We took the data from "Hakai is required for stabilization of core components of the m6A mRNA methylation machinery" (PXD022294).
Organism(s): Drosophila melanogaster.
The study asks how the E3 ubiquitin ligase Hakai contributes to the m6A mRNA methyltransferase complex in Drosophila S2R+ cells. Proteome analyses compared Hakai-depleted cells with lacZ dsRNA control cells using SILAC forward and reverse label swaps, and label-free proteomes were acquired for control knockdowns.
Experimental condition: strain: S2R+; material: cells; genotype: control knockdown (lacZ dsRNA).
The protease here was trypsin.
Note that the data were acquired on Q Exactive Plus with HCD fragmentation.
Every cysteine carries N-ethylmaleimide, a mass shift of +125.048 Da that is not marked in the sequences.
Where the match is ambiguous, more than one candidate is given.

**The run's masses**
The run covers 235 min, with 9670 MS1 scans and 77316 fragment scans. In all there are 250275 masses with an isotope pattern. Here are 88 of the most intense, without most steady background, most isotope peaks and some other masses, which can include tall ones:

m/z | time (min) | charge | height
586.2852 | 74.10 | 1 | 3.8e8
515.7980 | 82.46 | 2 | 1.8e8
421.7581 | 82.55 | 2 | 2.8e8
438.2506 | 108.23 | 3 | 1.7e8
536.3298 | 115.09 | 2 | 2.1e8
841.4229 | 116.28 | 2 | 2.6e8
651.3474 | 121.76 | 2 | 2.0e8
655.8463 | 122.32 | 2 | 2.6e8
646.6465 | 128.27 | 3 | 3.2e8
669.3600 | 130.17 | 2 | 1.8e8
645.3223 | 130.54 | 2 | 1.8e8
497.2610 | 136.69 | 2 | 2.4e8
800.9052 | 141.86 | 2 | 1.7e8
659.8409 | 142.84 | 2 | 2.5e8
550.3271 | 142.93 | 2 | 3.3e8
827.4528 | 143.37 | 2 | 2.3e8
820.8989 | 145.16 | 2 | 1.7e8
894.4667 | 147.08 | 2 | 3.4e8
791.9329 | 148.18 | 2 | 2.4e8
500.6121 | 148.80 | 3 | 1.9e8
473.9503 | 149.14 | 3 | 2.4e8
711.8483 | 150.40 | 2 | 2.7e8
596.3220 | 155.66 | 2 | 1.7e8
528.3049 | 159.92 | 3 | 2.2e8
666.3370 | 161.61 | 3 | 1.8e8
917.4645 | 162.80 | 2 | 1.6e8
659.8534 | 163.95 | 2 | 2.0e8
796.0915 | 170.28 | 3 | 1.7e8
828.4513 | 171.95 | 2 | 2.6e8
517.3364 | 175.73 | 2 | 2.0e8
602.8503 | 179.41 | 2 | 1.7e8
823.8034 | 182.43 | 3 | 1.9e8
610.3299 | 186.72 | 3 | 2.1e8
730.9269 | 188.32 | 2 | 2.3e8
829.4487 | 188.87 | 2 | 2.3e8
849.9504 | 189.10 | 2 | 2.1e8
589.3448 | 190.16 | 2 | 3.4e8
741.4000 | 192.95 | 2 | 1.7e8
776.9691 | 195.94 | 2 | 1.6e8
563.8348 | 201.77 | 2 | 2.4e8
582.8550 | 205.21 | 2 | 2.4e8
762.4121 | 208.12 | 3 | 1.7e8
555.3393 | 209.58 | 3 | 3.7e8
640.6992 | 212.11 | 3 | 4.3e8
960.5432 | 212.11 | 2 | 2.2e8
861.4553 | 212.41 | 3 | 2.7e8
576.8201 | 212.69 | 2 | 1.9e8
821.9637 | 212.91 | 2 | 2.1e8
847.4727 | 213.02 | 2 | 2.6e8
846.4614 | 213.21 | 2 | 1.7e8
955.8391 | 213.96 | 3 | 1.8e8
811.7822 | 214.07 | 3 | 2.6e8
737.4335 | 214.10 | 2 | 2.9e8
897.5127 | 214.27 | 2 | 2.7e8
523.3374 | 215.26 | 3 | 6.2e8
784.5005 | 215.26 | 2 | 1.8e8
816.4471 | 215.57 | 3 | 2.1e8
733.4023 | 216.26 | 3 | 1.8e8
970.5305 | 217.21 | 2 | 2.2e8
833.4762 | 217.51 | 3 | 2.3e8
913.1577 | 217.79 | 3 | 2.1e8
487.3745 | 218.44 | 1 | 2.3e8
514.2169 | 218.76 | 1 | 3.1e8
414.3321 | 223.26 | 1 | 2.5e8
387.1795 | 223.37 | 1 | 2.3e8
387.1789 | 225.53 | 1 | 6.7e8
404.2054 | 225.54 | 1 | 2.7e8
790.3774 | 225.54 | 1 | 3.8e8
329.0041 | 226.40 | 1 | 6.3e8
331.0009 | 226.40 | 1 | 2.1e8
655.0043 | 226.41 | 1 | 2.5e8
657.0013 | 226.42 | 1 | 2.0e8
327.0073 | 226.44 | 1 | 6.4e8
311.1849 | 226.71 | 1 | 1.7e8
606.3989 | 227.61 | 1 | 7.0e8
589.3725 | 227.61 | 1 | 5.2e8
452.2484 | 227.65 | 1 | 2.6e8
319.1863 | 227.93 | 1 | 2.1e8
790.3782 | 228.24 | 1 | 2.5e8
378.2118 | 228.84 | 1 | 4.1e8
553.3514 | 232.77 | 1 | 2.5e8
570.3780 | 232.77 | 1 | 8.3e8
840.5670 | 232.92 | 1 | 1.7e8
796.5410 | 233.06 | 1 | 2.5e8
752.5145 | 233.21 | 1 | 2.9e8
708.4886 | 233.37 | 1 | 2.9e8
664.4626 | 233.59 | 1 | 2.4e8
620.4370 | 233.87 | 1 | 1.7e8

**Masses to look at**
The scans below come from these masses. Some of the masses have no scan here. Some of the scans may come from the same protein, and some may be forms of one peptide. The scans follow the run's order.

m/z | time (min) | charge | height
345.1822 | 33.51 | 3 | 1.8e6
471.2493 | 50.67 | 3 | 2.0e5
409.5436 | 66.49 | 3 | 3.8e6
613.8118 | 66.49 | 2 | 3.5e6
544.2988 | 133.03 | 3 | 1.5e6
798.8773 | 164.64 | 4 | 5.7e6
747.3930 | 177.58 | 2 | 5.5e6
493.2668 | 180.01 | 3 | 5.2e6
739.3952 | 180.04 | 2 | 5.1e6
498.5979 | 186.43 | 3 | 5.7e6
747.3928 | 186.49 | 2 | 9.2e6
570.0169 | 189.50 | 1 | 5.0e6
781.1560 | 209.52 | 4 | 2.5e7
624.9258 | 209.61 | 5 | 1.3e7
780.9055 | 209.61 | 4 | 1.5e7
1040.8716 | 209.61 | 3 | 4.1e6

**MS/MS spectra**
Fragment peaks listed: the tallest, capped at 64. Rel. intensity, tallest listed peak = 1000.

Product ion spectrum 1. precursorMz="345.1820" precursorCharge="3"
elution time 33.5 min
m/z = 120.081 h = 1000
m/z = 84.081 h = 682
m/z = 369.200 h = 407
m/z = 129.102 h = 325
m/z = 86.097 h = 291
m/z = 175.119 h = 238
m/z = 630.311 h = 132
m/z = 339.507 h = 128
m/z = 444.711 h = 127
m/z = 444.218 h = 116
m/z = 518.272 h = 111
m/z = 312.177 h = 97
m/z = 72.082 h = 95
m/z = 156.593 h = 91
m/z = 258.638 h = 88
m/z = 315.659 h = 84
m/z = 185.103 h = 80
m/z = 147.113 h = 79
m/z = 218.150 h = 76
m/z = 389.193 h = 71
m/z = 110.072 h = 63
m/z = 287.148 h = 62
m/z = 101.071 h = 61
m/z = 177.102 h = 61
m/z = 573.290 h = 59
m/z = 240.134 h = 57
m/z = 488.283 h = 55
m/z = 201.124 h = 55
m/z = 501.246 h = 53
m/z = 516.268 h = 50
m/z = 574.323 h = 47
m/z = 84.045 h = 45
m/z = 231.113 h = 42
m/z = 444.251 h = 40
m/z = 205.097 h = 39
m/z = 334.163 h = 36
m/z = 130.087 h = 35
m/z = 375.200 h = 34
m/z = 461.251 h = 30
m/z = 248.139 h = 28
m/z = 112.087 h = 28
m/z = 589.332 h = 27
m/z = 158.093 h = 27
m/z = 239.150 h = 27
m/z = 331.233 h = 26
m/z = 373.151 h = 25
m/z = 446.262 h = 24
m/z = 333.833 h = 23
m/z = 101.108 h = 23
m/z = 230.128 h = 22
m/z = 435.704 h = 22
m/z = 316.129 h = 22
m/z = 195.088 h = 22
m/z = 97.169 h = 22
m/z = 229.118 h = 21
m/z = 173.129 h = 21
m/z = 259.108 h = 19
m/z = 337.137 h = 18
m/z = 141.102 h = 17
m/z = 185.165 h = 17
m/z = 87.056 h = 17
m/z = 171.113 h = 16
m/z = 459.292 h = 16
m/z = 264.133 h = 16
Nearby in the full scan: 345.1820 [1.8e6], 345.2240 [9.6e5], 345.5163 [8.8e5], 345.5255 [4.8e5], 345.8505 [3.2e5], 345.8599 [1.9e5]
Fragment assignments:
120.08,b2-H2O++
84.08,immonium K-NH3
369.20,y3
175.12,y1
630.31,y6
339.51,prec-NH3+++
444.71,y8-NH3++
518.27,b5
312.18,y2
156.59,y2++
258.64,y4++
315.66,y6++
185.10,y3++
389.19,y7++
110.07,immonium H
287.15,y5++
101.07,immonium Q
177.10,int FG-CO
573.29,y5
240.13,b2-NH3
501.25,b5-NH3
516.27,y4
84.05,immonium Q-NH3
205.10,int FG
461.25,b4
112.09,immonium R-NH3
158.09,y1-NH3
239.15,b2-H2O
101.11,a1
195.09,int GH
Candidate: KQFGGFGHR
Match confidence: firm, 99%
Alternatives: none found
From: TEP1-F (Tep4, M9PDR0)

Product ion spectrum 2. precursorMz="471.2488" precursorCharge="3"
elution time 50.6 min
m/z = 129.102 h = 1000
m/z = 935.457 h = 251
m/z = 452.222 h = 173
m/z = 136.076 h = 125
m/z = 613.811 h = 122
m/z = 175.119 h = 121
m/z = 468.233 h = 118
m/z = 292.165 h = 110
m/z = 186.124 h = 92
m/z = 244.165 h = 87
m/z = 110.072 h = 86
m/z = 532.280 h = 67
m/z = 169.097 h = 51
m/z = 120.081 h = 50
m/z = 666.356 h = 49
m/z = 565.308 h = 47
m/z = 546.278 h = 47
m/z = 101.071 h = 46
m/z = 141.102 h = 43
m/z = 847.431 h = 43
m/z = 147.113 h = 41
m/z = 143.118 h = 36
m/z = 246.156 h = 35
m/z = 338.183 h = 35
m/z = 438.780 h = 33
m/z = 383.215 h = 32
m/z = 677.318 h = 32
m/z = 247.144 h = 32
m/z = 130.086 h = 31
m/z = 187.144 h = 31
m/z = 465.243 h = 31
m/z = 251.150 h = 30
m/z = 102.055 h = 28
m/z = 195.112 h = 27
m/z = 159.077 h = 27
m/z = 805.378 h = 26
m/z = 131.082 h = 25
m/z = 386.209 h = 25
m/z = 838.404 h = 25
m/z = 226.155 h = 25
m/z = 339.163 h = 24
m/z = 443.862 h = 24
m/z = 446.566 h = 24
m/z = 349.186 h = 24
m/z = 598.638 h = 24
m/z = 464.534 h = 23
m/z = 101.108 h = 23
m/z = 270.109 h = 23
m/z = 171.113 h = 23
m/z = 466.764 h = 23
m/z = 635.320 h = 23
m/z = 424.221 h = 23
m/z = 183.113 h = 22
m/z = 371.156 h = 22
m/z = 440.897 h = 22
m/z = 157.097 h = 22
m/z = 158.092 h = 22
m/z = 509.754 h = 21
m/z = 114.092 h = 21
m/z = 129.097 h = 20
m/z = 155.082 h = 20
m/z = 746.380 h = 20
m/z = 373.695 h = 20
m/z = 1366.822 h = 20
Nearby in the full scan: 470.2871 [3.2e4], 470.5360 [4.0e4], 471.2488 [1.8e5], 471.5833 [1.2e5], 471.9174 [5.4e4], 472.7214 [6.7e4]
Fragment assignments:
935.46,y8
452.22,y3
136.08,immonium Y
613.81,y10++
175.12,y1
468.23,y8++
186.12,b2
532.28,y9++
169.10,b2-NH3
666.36,y5
565.31,y4
847.43,b8
338.18,y2
465.24,prec-H2O+++
838.40,y7
349.19,b3
101.11,immonium K
270.11,int PGD
424.22,b8++
371.16,int PGDT
158.09,y1-NH3
746.38,b7
373.70,b7++
Candidate: GKYKPGDTINYR
Match confidence: firm, 99%
Alternatives: none found
From: TEP1-F (Tep4, M9PDR0)

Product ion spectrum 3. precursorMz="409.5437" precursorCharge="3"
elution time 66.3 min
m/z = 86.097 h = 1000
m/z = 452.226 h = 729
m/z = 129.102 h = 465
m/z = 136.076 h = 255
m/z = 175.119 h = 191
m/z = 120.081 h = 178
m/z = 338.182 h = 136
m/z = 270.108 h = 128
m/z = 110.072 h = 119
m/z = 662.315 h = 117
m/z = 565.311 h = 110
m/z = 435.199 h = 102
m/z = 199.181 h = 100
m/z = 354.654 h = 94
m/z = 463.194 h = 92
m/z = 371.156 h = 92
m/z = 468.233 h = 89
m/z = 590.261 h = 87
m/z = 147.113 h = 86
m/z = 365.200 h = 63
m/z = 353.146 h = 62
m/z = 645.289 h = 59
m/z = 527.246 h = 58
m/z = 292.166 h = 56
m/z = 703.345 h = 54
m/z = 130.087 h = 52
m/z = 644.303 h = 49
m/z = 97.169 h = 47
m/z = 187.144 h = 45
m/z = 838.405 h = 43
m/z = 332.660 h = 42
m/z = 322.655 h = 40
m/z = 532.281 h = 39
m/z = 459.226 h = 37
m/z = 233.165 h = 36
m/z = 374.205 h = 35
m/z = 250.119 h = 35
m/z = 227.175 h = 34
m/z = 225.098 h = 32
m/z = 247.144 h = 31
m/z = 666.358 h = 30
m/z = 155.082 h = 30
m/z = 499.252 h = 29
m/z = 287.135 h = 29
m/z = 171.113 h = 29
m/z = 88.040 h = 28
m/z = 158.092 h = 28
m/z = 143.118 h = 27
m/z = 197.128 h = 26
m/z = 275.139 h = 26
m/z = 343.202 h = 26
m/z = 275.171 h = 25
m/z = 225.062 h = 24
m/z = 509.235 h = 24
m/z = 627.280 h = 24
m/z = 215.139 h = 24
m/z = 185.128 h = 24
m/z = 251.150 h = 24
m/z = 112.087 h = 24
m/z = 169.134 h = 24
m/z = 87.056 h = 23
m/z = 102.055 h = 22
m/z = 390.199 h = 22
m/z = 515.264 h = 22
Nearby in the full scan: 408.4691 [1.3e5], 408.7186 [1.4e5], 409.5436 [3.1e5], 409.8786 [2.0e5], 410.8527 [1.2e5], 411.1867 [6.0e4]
Against scan 2, the neutral mass is about 185.12 Da lighter. Recurring here: scan 2's y1, y2, y3, y4, y5, y7, y8++ and y9++. Moved by the same mass: scan 2's b8 to 662.32 (b6 here).
Fragment assignments:
86.10,immonium L/I
452.23,y3
136.08,immonium Y
175.12,y1
338.18,y2
270.11,int PGD
662.32,b6
565.31,y4
435.20,y3-NH3
371.16,int PGDT
468.23,y8++
645.29,b6-NH3
292.17,b2
644.30,b6-H2O
187.14,int TI-CO
838.41,y7
322.66,b6-H2O++
532.28,y9++
459.23,y8-H2O++
666.36,y5
155.08,int PG
88.04,immonium D
158.09,y1-NH3
197.13,int TI-H2O
275.14,b2-NH3
215.14,int TI
112.09,immonium R-NH3
87.06,immonium N
Candidate: YKPGDTINYR
Match confidence: firm, 99%
Alternatives: none found
From: TEP1-F (Tep4, M9PDR0)

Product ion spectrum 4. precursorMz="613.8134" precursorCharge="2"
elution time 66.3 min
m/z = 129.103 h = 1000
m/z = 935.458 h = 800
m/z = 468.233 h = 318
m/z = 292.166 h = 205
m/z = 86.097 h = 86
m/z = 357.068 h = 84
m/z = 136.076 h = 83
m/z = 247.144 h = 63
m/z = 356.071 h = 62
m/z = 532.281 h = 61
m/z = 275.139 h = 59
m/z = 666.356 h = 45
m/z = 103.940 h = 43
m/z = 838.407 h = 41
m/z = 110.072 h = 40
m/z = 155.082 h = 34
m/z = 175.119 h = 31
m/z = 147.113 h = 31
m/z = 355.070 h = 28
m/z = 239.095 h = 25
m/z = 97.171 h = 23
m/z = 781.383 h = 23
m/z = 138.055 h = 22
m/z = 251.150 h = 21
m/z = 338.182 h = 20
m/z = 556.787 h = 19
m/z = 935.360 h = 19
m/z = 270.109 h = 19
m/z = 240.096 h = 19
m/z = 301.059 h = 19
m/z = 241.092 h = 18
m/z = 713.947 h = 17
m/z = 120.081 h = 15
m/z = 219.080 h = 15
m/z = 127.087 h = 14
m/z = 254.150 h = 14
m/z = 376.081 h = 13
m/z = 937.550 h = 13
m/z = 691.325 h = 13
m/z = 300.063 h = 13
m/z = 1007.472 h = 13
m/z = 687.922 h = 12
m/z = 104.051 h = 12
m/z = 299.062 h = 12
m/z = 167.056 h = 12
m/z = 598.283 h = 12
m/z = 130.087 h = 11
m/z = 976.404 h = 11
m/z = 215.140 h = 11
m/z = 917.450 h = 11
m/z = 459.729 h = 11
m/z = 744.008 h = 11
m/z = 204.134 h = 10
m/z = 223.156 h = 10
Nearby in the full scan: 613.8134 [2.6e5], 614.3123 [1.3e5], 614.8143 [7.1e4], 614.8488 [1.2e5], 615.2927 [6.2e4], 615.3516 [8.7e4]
The same neutral mass as scan 3, in a different charge state and at about the same time. Shared peaks include that scan's b2, y1, y2, y5, y7, y8++ and y9++.
Fragment assignments:
935.46,y8
468.23,y8++
292.17,b2
86.10,immonium L/I
136.08,immonium Y
532.28,y9++
275.14,b2-NH3
666.36,y5
838.41,y7
155.08,int PG
175.12,y1
781.38,y6
338.18,y2
270.11,int PGD
127.09,int PG-CO
598.28,int PGDTIN
215.14,int TI
917.45,y8-H2O
Candidate: YKPGDTINYR
Match confidence: firm, 99%
Alternatives: none found
From: TEP1-F (Tep4, M9PDR0)

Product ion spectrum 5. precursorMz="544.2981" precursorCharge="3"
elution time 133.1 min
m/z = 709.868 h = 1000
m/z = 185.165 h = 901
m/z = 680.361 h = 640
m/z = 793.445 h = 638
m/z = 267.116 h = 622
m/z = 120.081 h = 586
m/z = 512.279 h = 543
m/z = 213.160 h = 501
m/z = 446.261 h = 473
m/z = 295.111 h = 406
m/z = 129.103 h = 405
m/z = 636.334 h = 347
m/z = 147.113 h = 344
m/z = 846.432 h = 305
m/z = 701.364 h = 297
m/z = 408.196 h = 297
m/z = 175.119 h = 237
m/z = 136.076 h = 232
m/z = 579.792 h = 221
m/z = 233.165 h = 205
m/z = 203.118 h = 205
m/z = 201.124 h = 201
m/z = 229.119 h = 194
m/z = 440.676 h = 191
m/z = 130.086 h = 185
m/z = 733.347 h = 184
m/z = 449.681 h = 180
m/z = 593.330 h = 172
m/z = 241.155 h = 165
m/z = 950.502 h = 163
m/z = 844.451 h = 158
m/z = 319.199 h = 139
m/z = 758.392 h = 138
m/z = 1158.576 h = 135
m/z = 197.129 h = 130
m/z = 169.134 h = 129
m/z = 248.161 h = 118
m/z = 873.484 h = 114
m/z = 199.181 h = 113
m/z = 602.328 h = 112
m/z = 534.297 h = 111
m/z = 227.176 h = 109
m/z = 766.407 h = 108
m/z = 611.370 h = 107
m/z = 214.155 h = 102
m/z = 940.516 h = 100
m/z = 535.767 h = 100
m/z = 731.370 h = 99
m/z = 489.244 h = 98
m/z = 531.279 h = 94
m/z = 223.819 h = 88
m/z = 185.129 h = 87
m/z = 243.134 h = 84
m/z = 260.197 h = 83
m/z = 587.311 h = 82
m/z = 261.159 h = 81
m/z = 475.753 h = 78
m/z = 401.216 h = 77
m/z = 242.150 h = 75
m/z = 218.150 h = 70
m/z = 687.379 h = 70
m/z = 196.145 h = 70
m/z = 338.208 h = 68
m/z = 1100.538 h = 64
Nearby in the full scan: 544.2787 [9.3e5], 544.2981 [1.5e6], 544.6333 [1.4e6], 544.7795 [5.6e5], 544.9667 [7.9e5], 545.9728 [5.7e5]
Fragment assignments:
709.87,y12++
185.17,a2
120.08,immonium F
213.16,b2
129.10,y1-H2O
636.33,y11++
147.11,y1
579.79,y10++
201.12,y2-NH3
130.09,y1-NH3
319.20,y3
1158.58,y10
766.41,y13++
531.28,y5
218.15,y2
687.38,y6
Candidate: VIFLDENLRPDTAK
Match confidence: firm, 99%
Alternatives: none found
From: TEP1-F (Tep4, M9PDR0)
Probably mixed in: M[+15.9949]FLSFPTTK (2+, m/z 544.28): y2 248.16, b2 295.11, b3 408.20, y4 446.26, y5 593.33, y6 680.36, y7 793.45, y8 940.52

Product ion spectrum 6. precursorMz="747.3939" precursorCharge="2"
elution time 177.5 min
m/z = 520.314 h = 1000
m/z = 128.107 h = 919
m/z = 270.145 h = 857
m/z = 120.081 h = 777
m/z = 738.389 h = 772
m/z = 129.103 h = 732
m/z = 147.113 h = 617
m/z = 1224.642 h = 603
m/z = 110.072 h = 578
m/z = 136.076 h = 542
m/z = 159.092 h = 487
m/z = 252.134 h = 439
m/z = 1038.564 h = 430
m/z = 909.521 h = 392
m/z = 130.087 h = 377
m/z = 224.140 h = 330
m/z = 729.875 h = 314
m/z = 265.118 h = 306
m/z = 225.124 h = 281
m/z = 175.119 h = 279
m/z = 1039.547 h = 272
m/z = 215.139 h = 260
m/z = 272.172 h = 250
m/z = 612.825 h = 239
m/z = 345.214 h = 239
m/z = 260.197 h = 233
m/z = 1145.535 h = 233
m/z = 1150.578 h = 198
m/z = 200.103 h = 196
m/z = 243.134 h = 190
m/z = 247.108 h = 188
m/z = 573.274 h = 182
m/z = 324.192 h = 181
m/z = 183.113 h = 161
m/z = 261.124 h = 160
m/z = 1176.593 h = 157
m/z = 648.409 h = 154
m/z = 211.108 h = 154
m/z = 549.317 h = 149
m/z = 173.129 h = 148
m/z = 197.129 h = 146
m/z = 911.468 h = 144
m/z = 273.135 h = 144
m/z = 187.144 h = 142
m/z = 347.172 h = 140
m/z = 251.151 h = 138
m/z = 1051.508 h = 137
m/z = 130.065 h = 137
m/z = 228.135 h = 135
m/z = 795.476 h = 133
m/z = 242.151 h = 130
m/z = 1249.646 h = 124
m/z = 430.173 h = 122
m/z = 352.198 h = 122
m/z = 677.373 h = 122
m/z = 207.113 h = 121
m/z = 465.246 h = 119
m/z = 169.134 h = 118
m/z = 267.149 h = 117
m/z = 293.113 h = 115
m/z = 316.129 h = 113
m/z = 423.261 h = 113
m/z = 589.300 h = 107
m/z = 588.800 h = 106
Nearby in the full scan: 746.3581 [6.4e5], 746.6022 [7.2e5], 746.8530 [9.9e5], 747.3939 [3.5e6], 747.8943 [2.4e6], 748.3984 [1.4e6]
Fragment assignments:
520.31,y4
128.11,a1
270.15,b2
120.08,immonium F
738.39,prec-H2O++
129.10,y1-H2O
147.11,y1
1224.64,y9
136.08,immonium Y
159.09,immonium W
252.13,b2-H2O
1038.56,y8
909.52,y7
130.09,y1-NH3
612.83,y9++
260.20,y2
261.12,int PY
648.41,y5
795.48,y6
242.15,a2
430.17,int NWE
316.13,int WE
423.26,y3
Candidate: [+42.0106]-LNWENFKPYIK
Match confidence: fair, 80%
Alternatives: none found
From: TEP1-F (Tep4, M9PDR0), if the peptide is right

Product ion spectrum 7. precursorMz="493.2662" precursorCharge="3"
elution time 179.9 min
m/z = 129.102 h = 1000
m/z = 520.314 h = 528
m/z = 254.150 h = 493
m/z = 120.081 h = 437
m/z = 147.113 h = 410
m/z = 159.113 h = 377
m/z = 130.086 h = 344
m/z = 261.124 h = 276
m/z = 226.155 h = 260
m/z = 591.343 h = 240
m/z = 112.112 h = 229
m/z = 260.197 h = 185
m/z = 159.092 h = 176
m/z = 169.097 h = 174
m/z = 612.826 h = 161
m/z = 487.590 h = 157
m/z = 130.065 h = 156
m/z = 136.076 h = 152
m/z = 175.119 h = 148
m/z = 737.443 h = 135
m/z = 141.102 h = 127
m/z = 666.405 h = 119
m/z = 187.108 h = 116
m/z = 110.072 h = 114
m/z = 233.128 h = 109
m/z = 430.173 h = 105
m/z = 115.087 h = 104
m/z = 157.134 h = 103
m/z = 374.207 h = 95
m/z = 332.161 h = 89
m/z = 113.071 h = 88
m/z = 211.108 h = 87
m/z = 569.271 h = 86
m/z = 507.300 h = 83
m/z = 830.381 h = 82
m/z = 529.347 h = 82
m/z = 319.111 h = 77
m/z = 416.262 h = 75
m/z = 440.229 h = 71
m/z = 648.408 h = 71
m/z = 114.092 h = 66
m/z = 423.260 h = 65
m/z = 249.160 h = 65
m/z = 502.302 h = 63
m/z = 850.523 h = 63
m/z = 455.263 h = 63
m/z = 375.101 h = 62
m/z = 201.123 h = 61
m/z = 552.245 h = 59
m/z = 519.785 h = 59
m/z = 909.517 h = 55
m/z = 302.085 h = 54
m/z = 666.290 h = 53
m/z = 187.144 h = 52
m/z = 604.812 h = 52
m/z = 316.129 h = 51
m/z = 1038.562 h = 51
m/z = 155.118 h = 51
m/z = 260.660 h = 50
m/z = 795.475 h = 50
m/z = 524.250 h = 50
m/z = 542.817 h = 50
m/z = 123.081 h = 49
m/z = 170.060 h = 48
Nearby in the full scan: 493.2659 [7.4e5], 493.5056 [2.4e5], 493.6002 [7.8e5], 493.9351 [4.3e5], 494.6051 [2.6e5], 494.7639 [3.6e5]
Fragment assignments:
129.10,y1-H2O
520.31,y4
254.15,b2
120.08,immonium F
147.11,y1
130.09,y1-NH3
261.12,int PY
226.16,a2
112.11,a1
260.20,y2
159.09,immonium W
612.83,y9++
487.59,prec-NH3+++
136.08,immonium Y
233.13,int PY-CO
430.17,int NWE
374.21,int PYI
569.27,b4
830.38,b6
440.23,b3
648.41,y5
423.26,y3
502.30,y4-H2O
455.26,y7++
552.25,b4-NH3
519.79,y8++
909.52,y7
666.29,b5-NH3
316.13,int WE
1038.56,y8
260.66,y4++
795.48,y6
Candidate: [+26.0157]-LNWENFKPYIK
Match confidence: good, 85%
Alternatives: none found
From: TEP1-F (Tep4, M9PDR0)

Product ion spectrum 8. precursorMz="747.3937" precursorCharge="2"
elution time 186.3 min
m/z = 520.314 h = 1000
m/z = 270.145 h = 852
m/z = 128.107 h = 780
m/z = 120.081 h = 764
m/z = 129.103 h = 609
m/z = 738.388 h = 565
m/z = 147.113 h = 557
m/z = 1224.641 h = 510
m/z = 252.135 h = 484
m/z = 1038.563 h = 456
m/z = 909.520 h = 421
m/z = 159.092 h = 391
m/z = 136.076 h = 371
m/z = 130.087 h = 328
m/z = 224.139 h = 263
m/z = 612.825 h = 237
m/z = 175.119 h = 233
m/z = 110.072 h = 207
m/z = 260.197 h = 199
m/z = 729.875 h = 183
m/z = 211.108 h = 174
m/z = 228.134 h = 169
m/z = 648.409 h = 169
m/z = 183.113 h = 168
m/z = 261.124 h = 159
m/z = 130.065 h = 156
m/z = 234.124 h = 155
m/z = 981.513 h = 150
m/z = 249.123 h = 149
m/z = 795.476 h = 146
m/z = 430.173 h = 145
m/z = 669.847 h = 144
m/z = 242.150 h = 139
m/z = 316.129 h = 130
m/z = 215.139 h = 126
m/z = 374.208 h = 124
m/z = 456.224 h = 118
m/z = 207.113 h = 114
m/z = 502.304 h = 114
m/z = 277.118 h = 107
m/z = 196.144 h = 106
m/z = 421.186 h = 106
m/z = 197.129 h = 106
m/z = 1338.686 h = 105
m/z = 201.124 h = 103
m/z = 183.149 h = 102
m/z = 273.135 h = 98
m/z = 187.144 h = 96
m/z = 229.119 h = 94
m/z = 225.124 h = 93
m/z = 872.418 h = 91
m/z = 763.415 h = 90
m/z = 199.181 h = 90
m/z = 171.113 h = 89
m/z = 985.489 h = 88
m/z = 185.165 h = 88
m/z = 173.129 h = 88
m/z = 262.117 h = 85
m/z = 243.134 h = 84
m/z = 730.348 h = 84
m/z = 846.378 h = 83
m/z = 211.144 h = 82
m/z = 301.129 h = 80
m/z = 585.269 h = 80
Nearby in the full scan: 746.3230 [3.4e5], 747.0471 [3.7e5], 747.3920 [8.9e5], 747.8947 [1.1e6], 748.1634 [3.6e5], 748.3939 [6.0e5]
Relative to scan 7, this peptide measures about 16.00 Da heavier. Recurring here: that scan's y1, y2, y4, y5, y6, y7, y8 and y9++. Shifted by that mass: scan 7's b2 to 270.15, b3 to 456.22, b4 to 585.27, b6 to 846.38.
Fragment assignments:
520.31,y4
270.15,b2
128.11,a1
120.08,immonium F
129.10,y1-H2O
738.39,prec-H2O++
147.11,y1
1224.64,y9
252.14,b2-H2O
1038.56,y8
909.52,y7
159.09,immonium W
136.08,immonium Y
130.09,y1-NH3
612.83,y9++
260.20,y2
648.41,y5
261.12,int PY
234.12,int NF-CO
795.48,y6
430.17,int NWE
669.85,y10++
242.15,a2
316.13,int WE
374.21,int PYI
456.22,b3
502.30,y4-H2O
1338.69,y10
273.14,int NW-CO
262.12,int NF
846.38,b6
301.13,int NW
585.27,b4
Candidate: [+42.0106]-LNWENFKPYIK
Match confidence: good, 85%
Alternatives: none found
From: TEP1-F (Tep4, M9PDR0)

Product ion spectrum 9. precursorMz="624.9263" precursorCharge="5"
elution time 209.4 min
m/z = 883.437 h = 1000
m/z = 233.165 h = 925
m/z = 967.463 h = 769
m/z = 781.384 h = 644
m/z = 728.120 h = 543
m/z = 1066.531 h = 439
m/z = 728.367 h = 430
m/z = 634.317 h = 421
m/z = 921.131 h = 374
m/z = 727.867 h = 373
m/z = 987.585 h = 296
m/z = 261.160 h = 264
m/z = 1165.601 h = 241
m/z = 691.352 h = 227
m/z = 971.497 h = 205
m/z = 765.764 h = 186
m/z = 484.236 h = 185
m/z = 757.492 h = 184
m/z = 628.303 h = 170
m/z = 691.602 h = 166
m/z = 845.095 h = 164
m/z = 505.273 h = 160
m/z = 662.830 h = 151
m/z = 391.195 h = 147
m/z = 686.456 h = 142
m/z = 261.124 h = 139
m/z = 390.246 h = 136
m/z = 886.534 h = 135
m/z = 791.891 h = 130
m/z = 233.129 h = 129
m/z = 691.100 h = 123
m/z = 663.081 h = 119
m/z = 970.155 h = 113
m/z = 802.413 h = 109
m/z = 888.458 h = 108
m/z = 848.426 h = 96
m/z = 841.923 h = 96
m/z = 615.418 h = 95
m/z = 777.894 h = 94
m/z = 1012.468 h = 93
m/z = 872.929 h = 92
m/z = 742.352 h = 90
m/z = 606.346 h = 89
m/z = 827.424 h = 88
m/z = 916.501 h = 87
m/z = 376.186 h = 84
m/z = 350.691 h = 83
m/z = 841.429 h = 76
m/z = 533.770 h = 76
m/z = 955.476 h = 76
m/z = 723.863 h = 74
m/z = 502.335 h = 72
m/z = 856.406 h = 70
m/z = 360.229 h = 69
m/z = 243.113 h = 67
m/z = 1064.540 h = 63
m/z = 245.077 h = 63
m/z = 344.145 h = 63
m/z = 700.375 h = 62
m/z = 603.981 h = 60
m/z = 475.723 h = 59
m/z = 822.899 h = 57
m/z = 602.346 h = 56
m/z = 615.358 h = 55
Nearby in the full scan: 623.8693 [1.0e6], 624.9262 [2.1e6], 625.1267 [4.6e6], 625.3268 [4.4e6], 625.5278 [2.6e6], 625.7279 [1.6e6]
Fragment assignments:
883.44,y22+++
233.17,int IF-CO
967.46,y7
781.38,y6
1066.53,y8
634.32,y5
921.13,y23+++
261.16,int IF
1165.60,y9
484.24,y7++
845.10,y21+++
505.27,y4
391.20,y6++
390.25,y3
970.16,y24+++
376.19,int FLD
533.77,y8++
360.23,b3
245.08,int DE
344.15,int DEV
475.72,y7-NH3++
Candidate: VIFLDENLRPDTAKDEVVVWFEDSKR
Match confidence: good, 90%
Alternatives: none found
From: TEP1-F (Tep4, M9PDR0)

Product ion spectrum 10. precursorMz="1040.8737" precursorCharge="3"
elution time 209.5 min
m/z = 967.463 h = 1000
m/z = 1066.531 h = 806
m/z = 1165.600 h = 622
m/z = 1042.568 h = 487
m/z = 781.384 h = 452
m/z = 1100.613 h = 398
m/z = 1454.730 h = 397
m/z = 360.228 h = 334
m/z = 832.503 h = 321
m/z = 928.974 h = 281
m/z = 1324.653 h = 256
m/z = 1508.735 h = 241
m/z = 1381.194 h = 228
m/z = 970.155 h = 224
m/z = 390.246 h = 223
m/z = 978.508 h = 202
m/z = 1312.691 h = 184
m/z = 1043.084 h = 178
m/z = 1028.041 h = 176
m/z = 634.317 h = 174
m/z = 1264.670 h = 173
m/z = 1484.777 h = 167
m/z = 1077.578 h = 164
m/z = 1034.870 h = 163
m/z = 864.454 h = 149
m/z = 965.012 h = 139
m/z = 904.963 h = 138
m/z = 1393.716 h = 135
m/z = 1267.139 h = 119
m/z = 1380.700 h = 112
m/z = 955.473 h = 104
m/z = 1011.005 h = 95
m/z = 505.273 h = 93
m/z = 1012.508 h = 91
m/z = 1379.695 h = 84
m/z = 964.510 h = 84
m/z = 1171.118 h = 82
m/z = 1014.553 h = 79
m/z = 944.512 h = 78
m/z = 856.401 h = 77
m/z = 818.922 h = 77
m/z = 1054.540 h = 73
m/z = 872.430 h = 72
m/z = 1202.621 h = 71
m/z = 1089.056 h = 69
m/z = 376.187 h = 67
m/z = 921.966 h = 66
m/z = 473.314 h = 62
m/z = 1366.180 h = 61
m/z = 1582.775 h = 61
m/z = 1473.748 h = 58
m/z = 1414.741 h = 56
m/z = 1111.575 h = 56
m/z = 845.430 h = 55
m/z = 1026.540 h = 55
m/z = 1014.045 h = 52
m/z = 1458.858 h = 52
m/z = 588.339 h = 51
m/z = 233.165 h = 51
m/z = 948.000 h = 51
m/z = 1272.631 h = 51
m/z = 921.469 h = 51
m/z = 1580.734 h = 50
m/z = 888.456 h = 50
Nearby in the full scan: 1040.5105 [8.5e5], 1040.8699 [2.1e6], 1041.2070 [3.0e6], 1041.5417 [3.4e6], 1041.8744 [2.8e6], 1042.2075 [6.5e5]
Same neutral mass as scan 9, at another charge and at about the same time. The peaks in common include that scan's y3, y4, y5, y6, y7, y8, y9 and y24+++.
Fragment assignments:
967.46,y7
1066.53,y8
1165.60,y9
781.38,y6
1100.61,b9
1454.73,y24++
360.23,b3
928.97,b16++
1324.65,y22++
1508.74,y12
1381.19,y23++
970.16,y24+++
390.25,y3
978.51,b17++
1312.69,b11
1028.04,b18++
634.32,y5
1264.67,y10
1484.78,b13
1077.58,b19++
1034.87,prec-H2O+++
864.45,b15++
904.96,y15++
1393.72,y11
1267.14,y21++
1011.01,y17++
505.27,y4
944.51,b8
818.92,y13++
1202.62,y20++
1089.06,y18++
376.19,int FLD
473.31,b4
1366.18,b23++
1473.75,b25++
845.43,y14-H2O++
588.34,b5
Candidate: VIFLDENLRPDTAKDEVVVWFEDSKR
Match confidence: firm, 99%
Alternatives: none found
From: TEP1-F (Tep4, M9PDR0)

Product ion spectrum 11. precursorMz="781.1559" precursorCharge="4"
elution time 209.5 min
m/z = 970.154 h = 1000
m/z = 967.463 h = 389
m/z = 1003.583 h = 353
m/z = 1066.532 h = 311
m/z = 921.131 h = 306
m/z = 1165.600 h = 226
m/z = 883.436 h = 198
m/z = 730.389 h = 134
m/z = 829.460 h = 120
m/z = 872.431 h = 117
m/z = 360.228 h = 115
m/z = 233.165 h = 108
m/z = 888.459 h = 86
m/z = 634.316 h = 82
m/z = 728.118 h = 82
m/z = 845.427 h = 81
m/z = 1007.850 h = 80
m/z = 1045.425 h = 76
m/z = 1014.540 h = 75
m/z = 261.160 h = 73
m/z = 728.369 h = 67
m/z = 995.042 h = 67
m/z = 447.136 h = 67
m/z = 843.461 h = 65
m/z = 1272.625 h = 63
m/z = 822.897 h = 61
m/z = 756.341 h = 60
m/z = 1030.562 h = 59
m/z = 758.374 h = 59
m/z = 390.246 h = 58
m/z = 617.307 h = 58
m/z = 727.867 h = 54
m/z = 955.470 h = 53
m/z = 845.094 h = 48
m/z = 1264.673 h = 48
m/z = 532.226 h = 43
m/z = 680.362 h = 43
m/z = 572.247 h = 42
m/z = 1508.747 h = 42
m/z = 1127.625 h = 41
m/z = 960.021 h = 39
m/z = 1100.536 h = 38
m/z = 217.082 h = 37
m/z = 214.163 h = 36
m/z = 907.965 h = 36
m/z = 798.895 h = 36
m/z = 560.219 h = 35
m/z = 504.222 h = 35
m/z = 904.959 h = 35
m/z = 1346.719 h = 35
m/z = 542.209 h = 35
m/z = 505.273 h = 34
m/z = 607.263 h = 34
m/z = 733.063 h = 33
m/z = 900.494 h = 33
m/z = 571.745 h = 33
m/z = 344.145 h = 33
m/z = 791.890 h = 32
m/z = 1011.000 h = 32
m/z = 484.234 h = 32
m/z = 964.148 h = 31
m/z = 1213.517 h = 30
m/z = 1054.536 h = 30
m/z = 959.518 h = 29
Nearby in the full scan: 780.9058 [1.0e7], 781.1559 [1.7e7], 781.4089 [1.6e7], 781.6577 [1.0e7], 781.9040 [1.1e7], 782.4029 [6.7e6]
Fragment assignments:
970.15,y24+++
967.46,y7
1066.53,y8
921.13,y23+++
1165.60,y9
883.44,y22+++
360.23,b3
233.17,int IF-CO
634.32,y5
728.12,y24++++ isotope
845.43,y14-H2O++
1007.85,y25+++
261.16,int IF
728.37,y24++++ 2nd isotope
390.25,y3
727.87,y24++++
845.09,y21+++
1264.67,y10
1508.75,y12
217.08,int DT
904.96,y15++
505.27,y4
344.15,int DEV
1011.00,y17++
484.23,y7++
Candidate: VIFLDENLRPDTAKDEVVVWFEDSKR at M+1
Match confidence: firm, 98%
Alternatives: none found
From: TEP1-F (Tep4, M9PDR0)

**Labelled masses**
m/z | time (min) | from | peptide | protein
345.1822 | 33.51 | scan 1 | KQFGGFGHR | Tep4
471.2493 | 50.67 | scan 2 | GKYKPGDTINYR | Tep4
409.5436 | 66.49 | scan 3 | YKPGDTINYR | Tep4
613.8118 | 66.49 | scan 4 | YKPGDTINYR | Tep4
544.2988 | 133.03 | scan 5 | VIFLDENLRPDTAK | Tep4
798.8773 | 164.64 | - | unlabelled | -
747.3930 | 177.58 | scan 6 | [+42.0106]-LNWENFKPYIK (uncertain) | Tep4, if the peptide is right
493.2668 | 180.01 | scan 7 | [+26.0157]-LNWENFKPYIK | Tep4
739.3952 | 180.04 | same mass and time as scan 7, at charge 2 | [+26.0157]-LNWENFKPYIK | Tep4
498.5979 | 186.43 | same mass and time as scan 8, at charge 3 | [+42.0106]-LNWENFKPYIK | Tep4
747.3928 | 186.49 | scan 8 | [+42.0106]-LNWENFKPYIK | Tep4
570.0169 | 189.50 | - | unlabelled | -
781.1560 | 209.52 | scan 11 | VIFLDENLRPDTAKDEVVVWFEDSKR at M+1 | Tep4
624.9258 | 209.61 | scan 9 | VIFLDENLRPDTAKDEVVVWFEDSKR | Tep4
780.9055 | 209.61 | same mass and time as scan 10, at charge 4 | VIFLDENLRPDTAKDEVVVWFEDSKR | Tep4
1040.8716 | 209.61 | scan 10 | VIFLDENLRPDTAKDEVVVWFEDSKR | Tep4

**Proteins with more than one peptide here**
- Scans 1, 2, 3, 4, 5, 7, 8, 9, 10 and 11: 6 peptides of TEP1-F (Tep4, M9PDR0). These scans cover residues 115-125, 131-168 and 220-228 of its 1498 residues. Scan 6 may belong here too.